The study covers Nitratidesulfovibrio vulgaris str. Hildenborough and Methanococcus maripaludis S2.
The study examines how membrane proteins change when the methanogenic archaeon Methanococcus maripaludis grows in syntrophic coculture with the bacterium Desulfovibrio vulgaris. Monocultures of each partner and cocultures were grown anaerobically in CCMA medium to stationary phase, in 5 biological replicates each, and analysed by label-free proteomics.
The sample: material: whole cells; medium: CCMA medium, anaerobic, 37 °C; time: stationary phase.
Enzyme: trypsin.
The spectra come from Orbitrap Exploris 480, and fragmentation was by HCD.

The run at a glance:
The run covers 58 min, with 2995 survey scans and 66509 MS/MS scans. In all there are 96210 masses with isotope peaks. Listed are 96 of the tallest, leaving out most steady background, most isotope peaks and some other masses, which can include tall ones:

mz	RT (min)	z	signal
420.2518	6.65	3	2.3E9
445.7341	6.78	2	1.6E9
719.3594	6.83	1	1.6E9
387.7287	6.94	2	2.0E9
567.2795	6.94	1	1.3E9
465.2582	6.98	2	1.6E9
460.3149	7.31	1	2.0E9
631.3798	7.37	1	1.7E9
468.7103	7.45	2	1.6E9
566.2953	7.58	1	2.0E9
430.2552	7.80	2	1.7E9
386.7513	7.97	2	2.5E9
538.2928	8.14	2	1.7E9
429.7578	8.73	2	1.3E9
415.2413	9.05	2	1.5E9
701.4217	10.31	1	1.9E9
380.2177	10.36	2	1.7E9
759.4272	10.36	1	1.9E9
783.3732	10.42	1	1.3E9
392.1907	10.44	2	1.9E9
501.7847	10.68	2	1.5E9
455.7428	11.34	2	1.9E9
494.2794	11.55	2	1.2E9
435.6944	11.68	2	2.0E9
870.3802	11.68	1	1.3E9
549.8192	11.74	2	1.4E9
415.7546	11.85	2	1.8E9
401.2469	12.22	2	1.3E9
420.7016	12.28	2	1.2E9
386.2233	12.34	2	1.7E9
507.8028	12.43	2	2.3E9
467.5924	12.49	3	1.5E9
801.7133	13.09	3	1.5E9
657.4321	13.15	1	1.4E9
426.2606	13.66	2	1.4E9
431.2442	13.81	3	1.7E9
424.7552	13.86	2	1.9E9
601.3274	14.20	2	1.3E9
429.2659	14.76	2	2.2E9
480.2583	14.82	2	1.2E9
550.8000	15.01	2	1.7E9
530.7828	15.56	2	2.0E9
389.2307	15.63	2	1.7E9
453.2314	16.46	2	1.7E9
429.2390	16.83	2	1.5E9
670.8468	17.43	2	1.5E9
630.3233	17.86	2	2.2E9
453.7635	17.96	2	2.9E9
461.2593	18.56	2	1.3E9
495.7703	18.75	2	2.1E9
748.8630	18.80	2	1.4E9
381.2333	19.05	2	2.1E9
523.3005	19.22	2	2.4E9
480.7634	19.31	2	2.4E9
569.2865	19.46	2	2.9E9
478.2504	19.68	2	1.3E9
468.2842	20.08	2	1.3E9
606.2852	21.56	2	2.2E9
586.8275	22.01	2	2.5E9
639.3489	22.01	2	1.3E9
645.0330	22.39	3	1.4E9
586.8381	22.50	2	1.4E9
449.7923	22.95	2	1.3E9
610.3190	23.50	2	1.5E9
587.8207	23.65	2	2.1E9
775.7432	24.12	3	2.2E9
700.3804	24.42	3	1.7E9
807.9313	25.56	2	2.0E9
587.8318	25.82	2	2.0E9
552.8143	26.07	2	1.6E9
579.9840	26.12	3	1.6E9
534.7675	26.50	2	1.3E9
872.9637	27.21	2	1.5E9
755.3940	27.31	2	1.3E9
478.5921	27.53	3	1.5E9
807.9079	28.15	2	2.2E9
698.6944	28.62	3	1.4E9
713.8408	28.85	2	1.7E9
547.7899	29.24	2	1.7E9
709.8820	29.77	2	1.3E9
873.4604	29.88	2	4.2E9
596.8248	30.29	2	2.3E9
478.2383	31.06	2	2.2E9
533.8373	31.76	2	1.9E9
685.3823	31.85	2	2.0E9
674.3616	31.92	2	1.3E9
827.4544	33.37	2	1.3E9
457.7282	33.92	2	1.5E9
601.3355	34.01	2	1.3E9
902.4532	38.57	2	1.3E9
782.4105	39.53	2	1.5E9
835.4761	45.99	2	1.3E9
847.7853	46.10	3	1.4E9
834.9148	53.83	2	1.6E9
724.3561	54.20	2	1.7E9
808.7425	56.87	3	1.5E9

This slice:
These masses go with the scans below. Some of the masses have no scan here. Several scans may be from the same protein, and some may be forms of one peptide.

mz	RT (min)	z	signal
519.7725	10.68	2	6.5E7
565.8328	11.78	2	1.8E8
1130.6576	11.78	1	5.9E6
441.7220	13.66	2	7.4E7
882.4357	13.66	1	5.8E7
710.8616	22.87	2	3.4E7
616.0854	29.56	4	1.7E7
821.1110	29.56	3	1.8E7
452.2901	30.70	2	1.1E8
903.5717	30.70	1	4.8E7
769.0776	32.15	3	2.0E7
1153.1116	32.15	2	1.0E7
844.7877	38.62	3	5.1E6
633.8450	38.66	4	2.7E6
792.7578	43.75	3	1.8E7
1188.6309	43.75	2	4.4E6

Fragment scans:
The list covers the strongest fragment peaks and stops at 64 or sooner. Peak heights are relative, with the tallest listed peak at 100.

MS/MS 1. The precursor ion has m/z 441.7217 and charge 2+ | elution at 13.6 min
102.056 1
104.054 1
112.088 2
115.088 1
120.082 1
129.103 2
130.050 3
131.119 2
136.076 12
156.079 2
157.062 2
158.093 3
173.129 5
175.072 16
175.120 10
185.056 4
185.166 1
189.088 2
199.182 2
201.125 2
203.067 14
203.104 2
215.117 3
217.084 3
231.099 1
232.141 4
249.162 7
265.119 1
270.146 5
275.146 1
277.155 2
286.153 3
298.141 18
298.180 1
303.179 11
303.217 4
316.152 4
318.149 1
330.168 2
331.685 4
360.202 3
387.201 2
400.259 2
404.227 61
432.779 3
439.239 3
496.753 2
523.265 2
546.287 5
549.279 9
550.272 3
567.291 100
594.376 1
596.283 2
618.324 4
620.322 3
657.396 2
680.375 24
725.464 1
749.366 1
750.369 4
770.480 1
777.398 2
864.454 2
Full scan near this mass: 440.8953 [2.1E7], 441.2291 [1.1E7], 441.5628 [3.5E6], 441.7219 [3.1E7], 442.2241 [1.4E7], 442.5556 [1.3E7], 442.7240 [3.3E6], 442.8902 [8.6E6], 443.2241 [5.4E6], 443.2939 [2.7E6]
Top hit: DSLYTAGR [confident]
Source protein: phosphoenolpyruvate--glycerone phosphotransferase (DVU_0979, Q72DF0, Nitratidesulfovibrio vulgaris)
Annotated peaks: 175.120 = y1 | 232.141 = y2 | 303.179 = y3 | 404.227 = y4 | 567.291 = y5 | 680.375 = y6 | 203.067 = b2 | 316.152 = b3 | 158.093 = y1-NH3 | 215.117 = y2-NH3 | 286.153 = y3-NH3 | 387.201 = y4-NH3 | 549.279 = y5-H2O | 275.146 = y5-H2O++ | 331.685 = y6-H2O++ | 185.056 = b2-H2O | 298.141 = b3-H2O | 175.072 = a2 | 173.129 = int SL-CO | 201.125 = int SL | 249.162 = int LY-CO | 265.119 = int YT | 277.155 = int LY | 112.088 = immonium R-NH3 | 136.076 = immonium Y

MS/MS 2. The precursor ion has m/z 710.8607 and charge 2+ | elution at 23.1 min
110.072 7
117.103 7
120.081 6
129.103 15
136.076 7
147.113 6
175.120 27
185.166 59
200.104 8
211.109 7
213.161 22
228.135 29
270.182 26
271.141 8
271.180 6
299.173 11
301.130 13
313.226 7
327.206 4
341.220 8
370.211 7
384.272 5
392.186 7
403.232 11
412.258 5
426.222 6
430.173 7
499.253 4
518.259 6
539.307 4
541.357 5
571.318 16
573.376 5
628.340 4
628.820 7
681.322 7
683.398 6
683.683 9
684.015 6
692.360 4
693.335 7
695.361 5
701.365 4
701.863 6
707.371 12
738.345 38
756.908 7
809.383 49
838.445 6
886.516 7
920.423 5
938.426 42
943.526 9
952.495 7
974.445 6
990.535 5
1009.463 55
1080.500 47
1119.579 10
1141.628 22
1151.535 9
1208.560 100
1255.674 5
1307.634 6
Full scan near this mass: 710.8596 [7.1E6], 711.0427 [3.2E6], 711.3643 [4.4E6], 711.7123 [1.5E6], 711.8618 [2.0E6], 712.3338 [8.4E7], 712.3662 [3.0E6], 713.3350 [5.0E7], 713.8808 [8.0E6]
Top hit: IVGAAAEAGYDLDR [confident]
Source protein: phosphoenolpyruvate--glycerone phosphotransferase (DVU_0979, Q72DF0, Nitratidesulfovibrio vulgaris)
Annotated peaks: 175.120 = y1 | 403.232 = y3 | 518.259 = y4 | 681.322 = y5 | 738.345 = y6 | 809.383 = y7 | 938.426 = y8 | 1009.463 = y9 | 1080.500 = y10 | 1151.535 = y11 | 1208.560 = y12 | 1307.634 = y13 | 213.161 = b2 | 270.182 = b3 | 341.220 = b4 | 412.258 = b5 | 920.423 = y8-H2O | 185.166 = a2 | 313.226 = a4 | 200.104 = int GAA | 228.135 = int VGA | 271.141 = int GAAA | 299.173 = int VGAA | 392.186 = int YDL | 136.076 = immonium Y

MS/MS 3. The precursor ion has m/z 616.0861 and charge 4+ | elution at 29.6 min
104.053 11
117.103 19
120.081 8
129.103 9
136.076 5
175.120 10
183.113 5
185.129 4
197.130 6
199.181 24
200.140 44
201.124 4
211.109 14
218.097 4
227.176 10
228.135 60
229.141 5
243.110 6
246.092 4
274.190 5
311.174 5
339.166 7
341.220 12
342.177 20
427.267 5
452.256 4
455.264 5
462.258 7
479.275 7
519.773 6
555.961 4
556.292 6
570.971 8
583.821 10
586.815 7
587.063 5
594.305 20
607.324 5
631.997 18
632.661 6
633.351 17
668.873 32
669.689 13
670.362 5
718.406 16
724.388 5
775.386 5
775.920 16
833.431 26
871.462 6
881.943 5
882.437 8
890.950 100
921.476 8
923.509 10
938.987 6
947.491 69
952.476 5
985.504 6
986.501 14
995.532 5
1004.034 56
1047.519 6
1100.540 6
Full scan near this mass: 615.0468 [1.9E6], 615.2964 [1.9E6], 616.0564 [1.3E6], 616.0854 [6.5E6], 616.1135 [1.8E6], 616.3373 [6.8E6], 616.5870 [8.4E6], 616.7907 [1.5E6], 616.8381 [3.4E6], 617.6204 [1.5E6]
Top hit: VQNILIDDDVAVKDSLYTAGRR [confident]
Source protein: phosphoenolpyruvate--glycerone phosphotransferase (DVU_0979, Q72DF0, Nitratidesulfovibrio vulgaris)
Annotated peaks: 175.120 = y1 | 923.509 = y8 | 462.258 = y8++ | 519.773 = y9++ | 583.821 = y10++ | 633.351 = y11++ | 668.873 = y12++ | 718.406 = y13++ | 479.275 = y13+++ | 775.920 = y14++ | 833.431 = y15++ | 555.961 = y15+++ | 890.950 = y16++ | 594.305 = y16+++ | 947.491 = y17++ | 631.997 = y17+++ | 1004.034 = y18++ | 669.689 = y18+++ | 228.135 = b2 | 342.177 = b3 | 455.264 = b4 | 881.943 = y16-H2O++ | 882.437 = y16-NH3++ | 938.987 = y17-NH3++ | 211.109 = b2-NH3 | 200.140 = a2 | 427.267 = a4 | 183.113 = int SL-H2O | 199.181 = int IL-CO | 201.124 = int SL | 227.176 = int IL | 243.110 = int QN | 341.220 = int NIL | 136.076 = immonium Y | 229.141 = b2 13C | 556.292 = y15+++ 13C

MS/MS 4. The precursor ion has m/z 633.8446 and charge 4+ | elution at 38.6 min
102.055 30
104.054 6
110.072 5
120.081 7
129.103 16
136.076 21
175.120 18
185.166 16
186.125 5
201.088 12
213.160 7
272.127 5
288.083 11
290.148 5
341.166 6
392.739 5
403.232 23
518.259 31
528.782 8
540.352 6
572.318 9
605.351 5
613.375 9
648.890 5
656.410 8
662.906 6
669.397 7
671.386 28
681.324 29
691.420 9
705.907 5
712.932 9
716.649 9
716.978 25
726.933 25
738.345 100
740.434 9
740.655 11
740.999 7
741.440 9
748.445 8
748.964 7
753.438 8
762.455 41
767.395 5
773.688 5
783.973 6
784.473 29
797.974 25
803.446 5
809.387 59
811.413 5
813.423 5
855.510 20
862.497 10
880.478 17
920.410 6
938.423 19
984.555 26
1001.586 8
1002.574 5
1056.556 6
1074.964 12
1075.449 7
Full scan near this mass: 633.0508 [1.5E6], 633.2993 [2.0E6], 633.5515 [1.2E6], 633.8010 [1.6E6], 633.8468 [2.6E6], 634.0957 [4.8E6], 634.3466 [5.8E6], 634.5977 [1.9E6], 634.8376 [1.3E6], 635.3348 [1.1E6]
Compared with scan 2, the neutral mass is about 1111.64 Da heavier. Shared peaks include that scan's y1, y3, y4, y5, y6, y7 and y8.
Top hit: RGVGTTVLAEKIVGAAAEAGYDLDR [confident]
Source protein: phosphoenolpyruvate--glycerone phosphotransferase (DVU_0979, Q72DF0, Nitratidesulfovibrio vulgaris)
Annotated peaks: 175.120 = y1 | 290.148 = y2 | 403.232 = y3 | 518.259 = y4 | 681.324 = y5 | 341.166 = y5++ | 738.345 = y6 | 809.387 = y7 | 938.423 = y8 | 572.318 = b6 | 671.386 = b7 | 784.473 = b8 | 392.739 = b8++ | 855.510 = b9 | 984.555 = b10 | 613.375 = b12++ | 662.906 = b13++ | 691.420 = b14++ | 726.933 = b15++ | 762.455 = b16++ | 797.974 = b17++ | 862.497 = b18++ | 920.410 = y8-H2O | 1056.556 = b22-H2O++ | 185.166 = int VL-CO | 201.088 = int AE | 213.160 = int VL | 272.127 = int AAE | 102.055 = immonium E | 136.076 = immonium Y

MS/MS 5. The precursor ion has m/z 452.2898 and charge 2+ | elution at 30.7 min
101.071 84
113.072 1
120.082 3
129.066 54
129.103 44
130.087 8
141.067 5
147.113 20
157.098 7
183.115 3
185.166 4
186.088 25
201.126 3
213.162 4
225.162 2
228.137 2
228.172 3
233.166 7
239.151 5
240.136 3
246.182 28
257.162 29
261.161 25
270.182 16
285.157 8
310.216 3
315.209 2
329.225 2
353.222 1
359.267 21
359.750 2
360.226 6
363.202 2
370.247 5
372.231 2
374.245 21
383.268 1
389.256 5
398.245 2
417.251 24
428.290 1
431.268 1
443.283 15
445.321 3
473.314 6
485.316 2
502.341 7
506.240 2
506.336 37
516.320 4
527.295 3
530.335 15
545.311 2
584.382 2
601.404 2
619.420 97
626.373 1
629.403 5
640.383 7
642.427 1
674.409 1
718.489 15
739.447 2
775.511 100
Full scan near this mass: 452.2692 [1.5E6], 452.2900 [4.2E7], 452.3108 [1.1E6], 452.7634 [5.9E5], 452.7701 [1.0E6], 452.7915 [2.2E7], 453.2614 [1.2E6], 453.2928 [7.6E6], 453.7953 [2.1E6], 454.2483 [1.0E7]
Top hit: GAGVLFIVK [confident]
Source protein: phosphoenolpyruvate--glycerone phosphotransferase (DVU_0979, Q72DF0, Nitratidesulfovibrio vulgaris)
Annotated peaks: 147.113 = y1 | 246.182 = y2 | 359.267 = y3 | 506.336 = y4 | 619.420 = y5 | 310.216 = y5++ | 718.489 = y6 | 359.750 = y6++ | 775.511 = y7 | 129.066 = b2 | 186.088 = b3 | 285.157 = b4 | 398.245 = b5 | 545.311 = b6 | 129.103 = y1-H2O | 130.087 = y1-NH3 | 228.172 = y2-H2O | 527.295 = b6-H2O | 640.383 = b7-H2O | 739.447 = b8-H2O | 101.071 = a2 | 257.162 = a4 | 370.247 = a5 | 443.283 = parent-H2O++ | 157.098 = int GV | 185.166 = int VL-CO | 213.162 = int VL | 228.137 = int AGV | 233.166 = int LF-CO | 261.161 = int LF | 270.182 = int GVL | 374.245 = int LFI | 417.251 = int GVLF | 473.314 = int VLFI | 120.082 = immonium F

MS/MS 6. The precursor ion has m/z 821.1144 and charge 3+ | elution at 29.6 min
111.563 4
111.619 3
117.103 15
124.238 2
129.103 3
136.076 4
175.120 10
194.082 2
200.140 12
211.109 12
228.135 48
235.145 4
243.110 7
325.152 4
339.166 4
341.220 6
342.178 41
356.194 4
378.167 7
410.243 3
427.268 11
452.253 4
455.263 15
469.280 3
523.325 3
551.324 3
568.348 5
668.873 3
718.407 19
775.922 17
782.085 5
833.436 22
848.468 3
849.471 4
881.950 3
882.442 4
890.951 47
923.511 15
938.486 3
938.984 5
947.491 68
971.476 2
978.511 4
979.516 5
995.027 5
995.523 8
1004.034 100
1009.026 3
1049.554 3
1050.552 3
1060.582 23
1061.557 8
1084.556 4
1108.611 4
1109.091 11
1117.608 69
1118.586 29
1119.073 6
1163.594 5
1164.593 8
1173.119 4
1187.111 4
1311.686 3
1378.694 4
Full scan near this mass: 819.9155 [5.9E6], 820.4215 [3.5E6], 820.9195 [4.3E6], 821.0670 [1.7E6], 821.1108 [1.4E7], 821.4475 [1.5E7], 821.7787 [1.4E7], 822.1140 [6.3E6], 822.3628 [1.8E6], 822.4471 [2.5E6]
Same neutral mass as scan 3, in a different charge state and at about the same time. The peaks in common include that scan's y8, y12++, y13++, y14++, y15++, y16++, y17++ and y18++.
Top hit: VQNILIDDDVAVKDSLYTAGRR [confident]
Source protein: phosphoenolpyruvate--glycerone phosphotransferase (DVU_0979, Q72DF0, Nitratidesulfovibrio vulgaris)
Annotated peaks: 175.120 = y1 | 923.511 = y8 | 668.873 = y12++ | 718.407 = y13++ | 775.922 = y14++ | 833.436 = y15++ | 890.951 = y16++ | 947.491 = y17++ | 1004.034 = y18++ | 1060.582 = y19++ | 1117.608 = y20++ | 228.135 = b2 | 342.178 = b3 | 455.263 = b4 | 568.348 = b5 | 881.950 = y16-H2O++ | 882.442 = y16-NH3++ | 938.486 = y17-H2O++ | 938.984 = y17-NH3++ | 995.027 = y18-H2O++ | 995.523 = y18-NH3++ | 1109.091 = y20-NH3++ | 1173.119 = y21-NH3++ | 211.109 = b2-NH3 | 325.152 = b3-NH3 | 551.324 = b5-NH3 | 200.140 = a2 | 427.268 = a4 | 243.110 = int QN | 341.220 = int NIL | 356.194 = int QNI | 469.280 = int QNIL | 136.076 = immonium Y

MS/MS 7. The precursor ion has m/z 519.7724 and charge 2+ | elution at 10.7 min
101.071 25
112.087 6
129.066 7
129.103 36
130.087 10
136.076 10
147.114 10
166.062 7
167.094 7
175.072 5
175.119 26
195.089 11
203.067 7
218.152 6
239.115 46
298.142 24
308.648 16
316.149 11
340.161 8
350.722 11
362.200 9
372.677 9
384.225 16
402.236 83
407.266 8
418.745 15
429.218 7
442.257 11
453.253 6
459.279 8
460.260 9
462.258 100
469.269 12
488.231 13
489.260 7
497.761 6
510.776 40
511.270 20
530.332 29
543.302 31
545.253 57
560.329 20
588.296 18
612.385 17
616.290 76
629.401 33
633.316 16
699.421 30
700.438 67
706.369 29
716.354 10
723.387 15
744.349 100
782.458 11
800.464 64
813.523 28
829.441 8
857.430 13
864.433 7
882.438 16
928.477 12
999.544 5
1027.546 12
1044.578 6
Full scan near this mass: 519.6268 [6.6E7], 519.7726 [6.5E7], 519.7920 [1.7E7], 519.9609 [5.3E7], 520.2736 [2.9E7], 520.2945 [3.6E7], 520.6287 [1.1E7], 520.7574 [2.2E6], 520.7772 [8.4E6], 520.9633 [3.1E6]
Compared with scan 1, this peptide measures about 156.10 Da heavier. The peaks in common include that scan's b2, b3 and y1. Moved by the same mass: scan 1's y3 to 459.279 (y4 here), y4 to 560.329 (y5 here), y5 to 723.387 (y6 here).
Top hit: DSLYTAGRR [confident]
Source protein: phosphoenolpyruvate--glycerone phosphotransferase (DVU_0979, Q72DF0, Nitratidesulfovibrio vulgaris)
Annotated peaks: 175.119 = y1 | 459.279 = y4 | 560.329 = y5 | 723.387 = y6 | 362.200 = y6++ | 418.745 = y7++ | 462.258 = y8++ | 203.067 = b2 | 316.149 = b3 | 864.433 = b8 | 442.257 = y4-NH3 | 543.302 = y5-NH3 | 706.369 = y6-NH3 | 453.253 = y8-H2O++ | 298.142 = b3-H2O | 175.072 = a2 | 112.087 = immonium R-NH3 | 136.076 = immonium Y
Probable second peptide in the scan: RMAEGAQLAVKPSAK/3 at m/z 519.63, with 147.114 = y1 | 218.152 = y2 | 402.236 = y4 | 488.231 = b4 | 530.332 = y5 | 545.253 = b5 | 616.290 = b6 | 629.401 = y6 | 700.438 = y7 | 744.349 = b7 | 813.523 = y8 | 857.430 = b8

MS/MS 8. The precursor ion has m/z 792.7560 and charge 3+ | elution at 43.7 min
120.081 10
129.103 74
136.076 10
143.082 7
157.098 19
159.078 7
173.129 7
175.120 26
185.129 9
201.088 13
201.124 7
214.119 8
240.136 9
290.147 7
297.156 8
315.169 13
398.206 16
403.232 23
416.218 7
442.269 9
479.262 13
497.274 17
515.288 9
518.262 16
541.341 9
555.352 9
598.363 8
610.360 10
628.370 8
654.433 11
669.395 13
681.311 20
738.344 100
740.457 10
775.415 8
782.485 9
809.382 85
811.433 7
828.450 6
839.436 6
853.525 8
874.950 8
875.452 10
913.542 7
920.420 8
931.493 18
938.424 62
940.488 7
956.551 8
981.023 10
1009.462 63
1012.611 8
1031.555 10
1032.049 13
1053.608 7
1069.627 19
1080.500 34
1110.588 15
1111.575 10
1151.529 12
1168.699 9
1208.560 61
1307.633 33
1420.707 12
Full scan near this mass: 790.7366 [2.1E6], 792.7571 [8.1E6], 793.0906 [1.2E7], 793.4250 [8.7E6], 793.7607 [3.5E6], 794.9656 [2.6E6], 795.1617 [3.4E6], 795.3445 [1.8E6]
Against scan 4, the neutral mass is about 156.10 Da lighter. Shared peaks include scan 4's y1, y2, y3, y4, y6, y7 and y8. Moved by the same mass: scan 4's b6 to 416.218 (b5 here), b7 to 515.288 (b6 here), b8 to 628.370 (b7 here), b10 to 828.450 (b9 here).
Top hit: GVGTTVLAEKIVGAAAEAGYDLDR [confident]
Source protein: phosphoenolpyruvate--glycerone phosphotransferase (DVU_0979, Q72DF0, Nitratidesulfovibrio vulgaris)
Annotated peaks: 175.120 = y1 | 290.147 = y2 | 403.232 = y3 | 518.262 = y4 | 738.344 = y6 | 809.382 = y7 | 938.424 = y8 | 1009.462 = y9 | 1080.500 = y10 | 1151.529 = y11 | 1208.560 = y12 | 1307.633 = y13 | 1420.707 = y14 | 839.436 = y16++ | 874.950 = y17++ | 931.493 = y18++ | 981.023 = y19++ | 1031.555 = y20++ | 1110.588 = y22++ | 157.098 = b2 | 214.119 = b3 | 315.169 = b4 | 416.218 = b5 | 515.288 = b6 | 628.370 = b7 | 828.450 = b9 | 956.551 = b10 | 1069.627 = b11 | 1168.699 = b12 | 920.420 = y8-H2O | 297.156 = b4-H2O | 398.206 = b5-H2O | 497.274 = b6-H2O | 610.360 = b7-H2O | 129.103 = a2 | 143.082 = int AA | 159.078 = int GT | 173.129 = int TV-CO | 185.129 = int LA | 201.088 = int AE | 201.124 = int TV | 442.269 = int LAEK | 136.076 = immonium Y | 875.452 = y17++ 13C | 1032.049 = y20++ 13C

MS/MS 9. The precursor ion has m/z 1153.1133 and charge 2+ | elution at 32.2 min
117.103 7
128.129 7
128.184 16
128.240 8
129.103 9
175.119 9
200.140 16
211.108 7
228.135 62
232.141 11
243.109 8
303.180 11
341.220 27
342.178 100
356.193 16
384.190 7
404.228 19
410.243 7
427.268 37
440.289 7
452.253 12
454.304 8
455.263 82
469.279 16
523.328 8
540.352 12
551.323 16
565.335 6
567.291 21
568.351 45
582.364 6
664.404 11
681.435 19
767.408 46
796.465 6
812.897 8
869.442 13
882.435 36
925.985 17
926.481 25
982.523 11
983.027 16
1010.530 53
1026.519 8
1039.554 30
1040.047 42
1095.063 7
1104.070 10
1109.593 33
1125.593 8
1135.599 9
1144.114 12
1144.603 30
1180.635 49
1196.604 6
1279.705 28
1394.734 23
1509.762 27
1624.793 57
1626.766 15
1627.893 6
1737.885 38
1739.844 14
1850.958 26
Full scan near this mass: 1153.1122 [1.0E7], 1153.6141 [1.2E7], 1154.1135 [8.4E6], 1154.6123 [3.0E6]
Relative to scan 3, this peptide measures about 156.10 Da lighter. Shared peaks include scan 3's b2, b3, b4 and y1. Moved by the same mass, divided by the ion's charge: scan 3's y8 to 767.408 (y7 here), y16++ to 812.897 (y15++ here), y17++ to 869.442 (y16++ here), y18++ to 925.985 (y17++ here).
Top hit: VQNILIDDDVAVKDSLYTAGR [confident]
Source protein: phosphoenolpyruvate--glycerone phosphotransferase (DVU_0979, Q72DF0, Nitratidesulfovibrio vulgaris)
Annotated peaks: 175.119 = y1 | 232.141 = y2 | 303.180 = y3 | 404.228 = y4 | 567.291 = y5 | 767.408 = y7 | 882.435 = y8 | 1010.530 = y9 | 1109.593 = y10 | 1180.635 = y11 | 1279.705 = y12 | 1394.734 = y13 | 1509.762 = y14 | 1624.793 = y15 | 812.897 = y15++ | 1737.885 = y16 | 869.442 = y16++ | 1850.958 = y17 | 925.985 = y17++ | 982.523 = y18++ | 1039.554 = y19++ | 228.135 = b2 | 342.178 = b3 | 455.263 = b4 | 568.351 = b5 | 681.435 = b6 | 796.465 = b7 | 1026.519 = b9 | 1125.593 = b10 | 1095.063 = y20-NH3++ | 211.108 = b2-NH3 | 551.323 = b5-NH3 | 664.404 = b6-NH3 | 200.140 = a2 | 427.268 = a4 | 540.352 = a5 | 1144.114 = parent-H2O++ | 1144.603 = parent-NH3++ | 243.109 = int QN | 341.220 = int NIL | 356.193 = int QNI | 454.304 = int NILI | 469.279 = int QNIL | 926.481 = y17++ 13C | 983.027 = y18++ 13C | 1040.047 = y19++ 13C

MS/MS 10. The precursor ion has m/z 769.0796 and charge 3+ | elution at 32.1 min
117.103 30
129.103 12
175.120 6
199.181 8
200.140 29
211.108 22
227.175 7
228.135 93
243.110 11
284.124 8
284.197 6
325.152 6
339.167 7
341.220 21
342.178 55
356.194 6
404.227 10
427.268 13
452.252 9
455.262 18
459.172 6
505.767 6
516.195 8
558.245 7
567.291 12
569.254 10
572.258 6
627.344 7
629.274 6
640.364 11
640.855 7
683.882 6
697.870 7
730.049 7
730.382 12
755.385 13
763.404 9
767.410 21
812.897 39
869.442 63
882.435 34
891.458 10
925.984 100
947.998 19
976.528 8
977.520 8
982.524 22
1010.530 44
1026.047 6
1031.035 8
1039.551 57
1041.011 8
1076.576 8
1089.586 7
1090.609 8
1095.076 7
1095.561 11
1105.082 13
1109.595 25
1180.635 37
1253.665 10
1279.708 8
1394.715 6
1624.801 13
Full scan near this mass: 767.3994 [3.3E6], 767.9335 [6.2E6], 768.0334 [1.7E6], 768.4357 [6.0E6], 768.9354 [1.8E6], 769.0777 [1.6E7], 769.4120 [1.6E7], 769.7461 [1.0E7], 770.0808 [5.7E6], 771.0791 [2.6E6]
Same neutral mass as scan 9, at another charge and at about the same time. Shared peaks include that scan's y12, y13, y15, y15++, y16++, y17++, y18++ and y19++.
Top hit: VQNILIDDDVAVKDSLYTAGR [confident]
Source protein: phosphoenolpyruvate--glycerone phosphotransferase (DVU_0979, Q72DF0, Nitratidesulfovibrio vulgaris)
Annotated peaks: 175.120 = y1 | 404.227 = y4 | 567.291 = y5 | 767.410 = y7 | 882.435 = y8 | 1010.530 = y9 | 505.767 = y9++ | 1109.595 = y10 | 1180.635 = y11 | 1279.708 = y12 | 640.364 = y12++ | 1394.715 = y13 | 697.870 = y13++ | 755.385 = y14++ | 1624.801 = y15 | 812.897 = y15++ | 869.442 = y16++ | 925.984 = y17++ | 982.524 = y18++ | 1039.551 = y19++ | 228.135 = b2 | 342.178 = b3 | 455.262 = b4 | 1031.035 = y19-NH3++ | 1095.076 = y20-NH3++ | 211.108 = b2-NH3 | 325.152 = b3-NH3 | 200.140 = a2 | 427.268 = a4 | 763.404 = parent-NH3+++ | 199.181 = int IL-CO | 227.175 = int IL | 243.110 = int QN | 341.220 = int NIL | 356.194 = int QNI | 459.172 = int IDDD

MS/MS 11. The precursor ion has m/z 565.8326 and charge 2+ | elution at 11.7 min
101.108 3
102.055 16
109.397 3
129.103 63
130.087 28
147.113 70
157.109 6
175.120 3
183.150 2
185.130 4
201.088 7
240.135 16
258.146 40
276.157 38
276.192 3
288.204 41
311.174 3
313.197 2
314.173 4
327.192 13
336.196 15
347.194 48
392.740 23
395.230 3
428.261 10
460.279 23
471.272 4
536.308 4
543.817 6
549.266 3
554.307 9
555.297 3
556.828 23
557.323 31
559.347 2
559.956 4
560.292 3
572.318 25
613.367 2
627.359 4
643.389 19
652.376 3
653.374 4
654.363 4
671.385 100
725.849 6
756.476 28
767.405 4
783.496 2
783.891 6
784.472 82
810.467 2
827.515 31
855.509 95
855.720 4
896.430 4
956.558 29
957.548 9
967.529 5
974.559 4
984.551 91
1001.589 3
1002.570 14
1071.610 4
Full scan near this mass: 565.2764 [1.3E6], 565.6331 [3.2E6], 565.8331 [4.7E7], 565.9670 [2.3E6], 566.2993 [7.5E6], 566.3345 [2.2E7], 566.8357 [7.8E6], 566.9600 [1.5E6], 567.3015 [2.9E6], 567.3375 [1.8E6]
Relative to scan 4, this peptide measures about 1401.70 Da lighter. Shared peaks include scan 4's b6, b7, b8, b8++, b9 and b10.
Top hit: RGVGTTVLAEK [confident]
Source protein: phosphoenolpyruvate--glycerone phosphotransferase (DVU_0979, Q72DF0, Nitratidesulfovibrio vulgaris)
Annotated peaks: 147.113 = y1 | 276.157 = y2 | 347.194 = y3 | 460.279 = y4 | 559.347 = y5 | 974.559 = y10 | 313.197 = b3 | 471.272 = b5 | 572.318 = b6 | 671.385 = b7 | 336.196 = b7++ | 784.472 = b8 | 392.740 = b8++ | 855.509 = b9 | 428.261 = b9++ | 984.551 = b10 | 129.103 = y1-H2O | 130.087 = y1-NH3 | 258.146 = y2-H2O | 554.307 = b6-H2O | 653.374 = b7-H2O | 654.363 = b7-NH3 | 327.192 = b7-H2O++ | 967.529 = b10-NH3 | 643.389 = a7 | 756.476 = a8 | 827.515 = a9 | 956.558 = a10 | 556.828 = parent-H2O++ | 557.323 = parent-NH3++ | 185.130 = int LA | 201.088 = int AE | 314.173 = int LAE | 101.108 = immonium K | 102.055 = immonium E

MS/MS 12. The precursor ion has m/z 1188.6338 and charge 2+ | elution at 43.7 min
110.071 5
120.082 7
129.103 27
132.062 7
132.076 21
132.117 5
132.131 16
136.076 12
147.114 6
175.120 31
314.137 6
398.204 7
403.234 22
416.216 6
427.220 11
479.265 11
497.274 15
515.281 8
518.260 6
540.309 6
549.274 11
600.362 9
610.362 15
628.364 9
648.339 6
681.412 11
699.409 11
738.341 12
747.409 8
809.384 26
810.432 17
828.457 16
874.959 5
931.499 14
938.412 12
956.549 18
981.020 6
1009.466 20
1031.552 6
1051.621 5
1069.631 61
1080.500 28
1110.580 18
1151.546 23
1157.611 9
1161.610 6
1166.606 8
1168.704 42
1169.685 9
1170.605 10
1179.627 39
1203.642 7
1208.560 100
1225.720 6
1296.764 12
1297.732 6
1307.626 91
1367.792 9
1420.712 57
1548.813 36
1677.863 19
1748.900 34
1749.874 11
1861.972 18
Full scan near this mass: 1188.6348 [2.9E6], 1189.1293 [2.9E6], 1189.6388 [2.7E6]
Same neutral mass as scan 8, at another charge and at about the same time. Shared peaks include that scan's y12, y13, y14, y17++, y18++, y19++, y20++ and y22++.
Top hit: GVGTTVLAEKIVGAAAEAGYDLDR [confident]
Source protein: phosphoenolpyruvate--glycerone phosphotransferase (DVU_0979, Q72DF0, Nitratidesulfovibrio vulgaris)
Annotated peaks: 175.120 = y1 | 403.234 = y3 | 518.260 = y4 | 738.341 = y6 | 809.384 = y7 | 938.412 = y8 | 1009.466 = y9 | 1080.500 = y10 | 1151.546 = y11 | 1208.560 = y12 | 1307.626 = y13 | 1420.712 = y14 | 1548.813 = y15 | 1677.863 = y16 | 1748.900 = y17 | 874.959 = y17++ | 1861.972 = y18 | 931.499 = y18++ | 981.020 = y19++ | 1031.552 = y20++ | 1110.580 = y22++ | 416.216 = b5 | 515.281 = b6 | 628.364 = b7 | 699.409 = b8 | 828.457 = b9 | 956.549 = b10 | 1069.631 = b11 | 1168.704 = b12 | 1225.720 = b13 | 1296.764 = b14 | 1367.792 = b15 | 398.204 = b5-H2O | 497.274 = b6-H2O | 610.362 = b7-H2O | 810.432 = b9-H2O | 1051.621 = b11-H2O | 129.103 = a2 | 1179.627 = parent-H2O++ | 136.076 = immonium Y

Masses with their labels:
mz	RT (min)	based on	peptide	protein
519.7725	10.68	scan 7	DSLYTAGRR	phosphoenolpyruvate--glycerone phosphotransferase (Q72DF0)
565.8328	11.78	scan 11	RGVGTTVLAEK	phosphoenolpyruvate--glycerone phosphotransferase (Q72DF0)
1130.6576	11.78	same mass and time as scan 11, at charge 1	RGVGTTVLAEK	phosphoenolpyruvate--glycerone phosphotransferase (Q72DF0)
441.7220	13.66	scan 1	DSLYTAGR	phosphoenolpyruvate--glycerone phosphotransferase (Q72DF0)
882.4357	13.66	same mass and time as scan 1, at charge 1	DSLYTAGR	phosphoenolpyruvate--glycerone phosphotransferase (Q72DF0)
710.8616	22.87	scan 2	IVGAAAEAGYDLDR	phosphoenolpyruvate--glycerone phosphotransferase (Q72DF0)
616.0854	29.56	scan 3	VQNILIDDDVAVKDSLYTAGRR	phosphoenolpyruvate--glycerone phosphotransferase (Q72DF0)
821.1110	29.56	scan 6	VQNILIDDDVAVKDSLYTAGRR	phosphoenolpyruvate--glycerone phosphotransferase (Q72DF0)
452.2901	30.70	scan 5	GAGVLFIVK	phosphoenolpyruvate--glycerone phosphotransferase (Q72DF0)
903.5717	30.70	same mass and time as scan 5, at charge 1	GAGVLFIVK	phosphoenolpyruvate--glycerone phosphotransferase (Q72DF0)
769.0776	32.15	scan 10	VQNILIDDDVAVKDSLYTAGR	phosphoenolpyruvate--glycerone phosphotransferase (Q72DF0)
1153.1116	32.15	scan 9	VQNILIDDDVAVKDSLYTAGR	phosphoenolpyruvate--glycerone phosphotransferase (Q72DF0)
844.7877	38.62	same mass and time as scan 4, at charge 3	RGVGTTVLAEKIVGAAAEAGYDLDR	phosphoenolpyruvate--glycerone phosphotransferase (Q72DF0)
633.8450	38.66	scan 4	RGVGTTVLAEKIVGAAAEAGYDLDR	phosphoenolpyruvate--glycerone phosphotransferase (Q72DF0)
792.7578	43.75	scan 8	GVGTTVLAEKIVGAAAEAGYDLDR	phosphoenolpyruvate--glycerone phosphotransferase (Q72DF0)
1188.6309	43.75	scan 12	GVGTTVLAEKIVGAAAEAGYDLDR	phosphoenolpyruvate--glycerone phosphotransferase (Q72DF0)

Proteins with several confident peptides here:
- Scans 1, 2, 3, 4, 5, 6, 7, 8, 9, 10, 11 and 12: 9 peptides of phosphoenolpyruvate--glycerone phosphotransferase (DVU_0979, Q72DF0, Nitratidesulfovibrio vulgaris). These scans cover residues 95-103 and 126-171 of its 354 residues.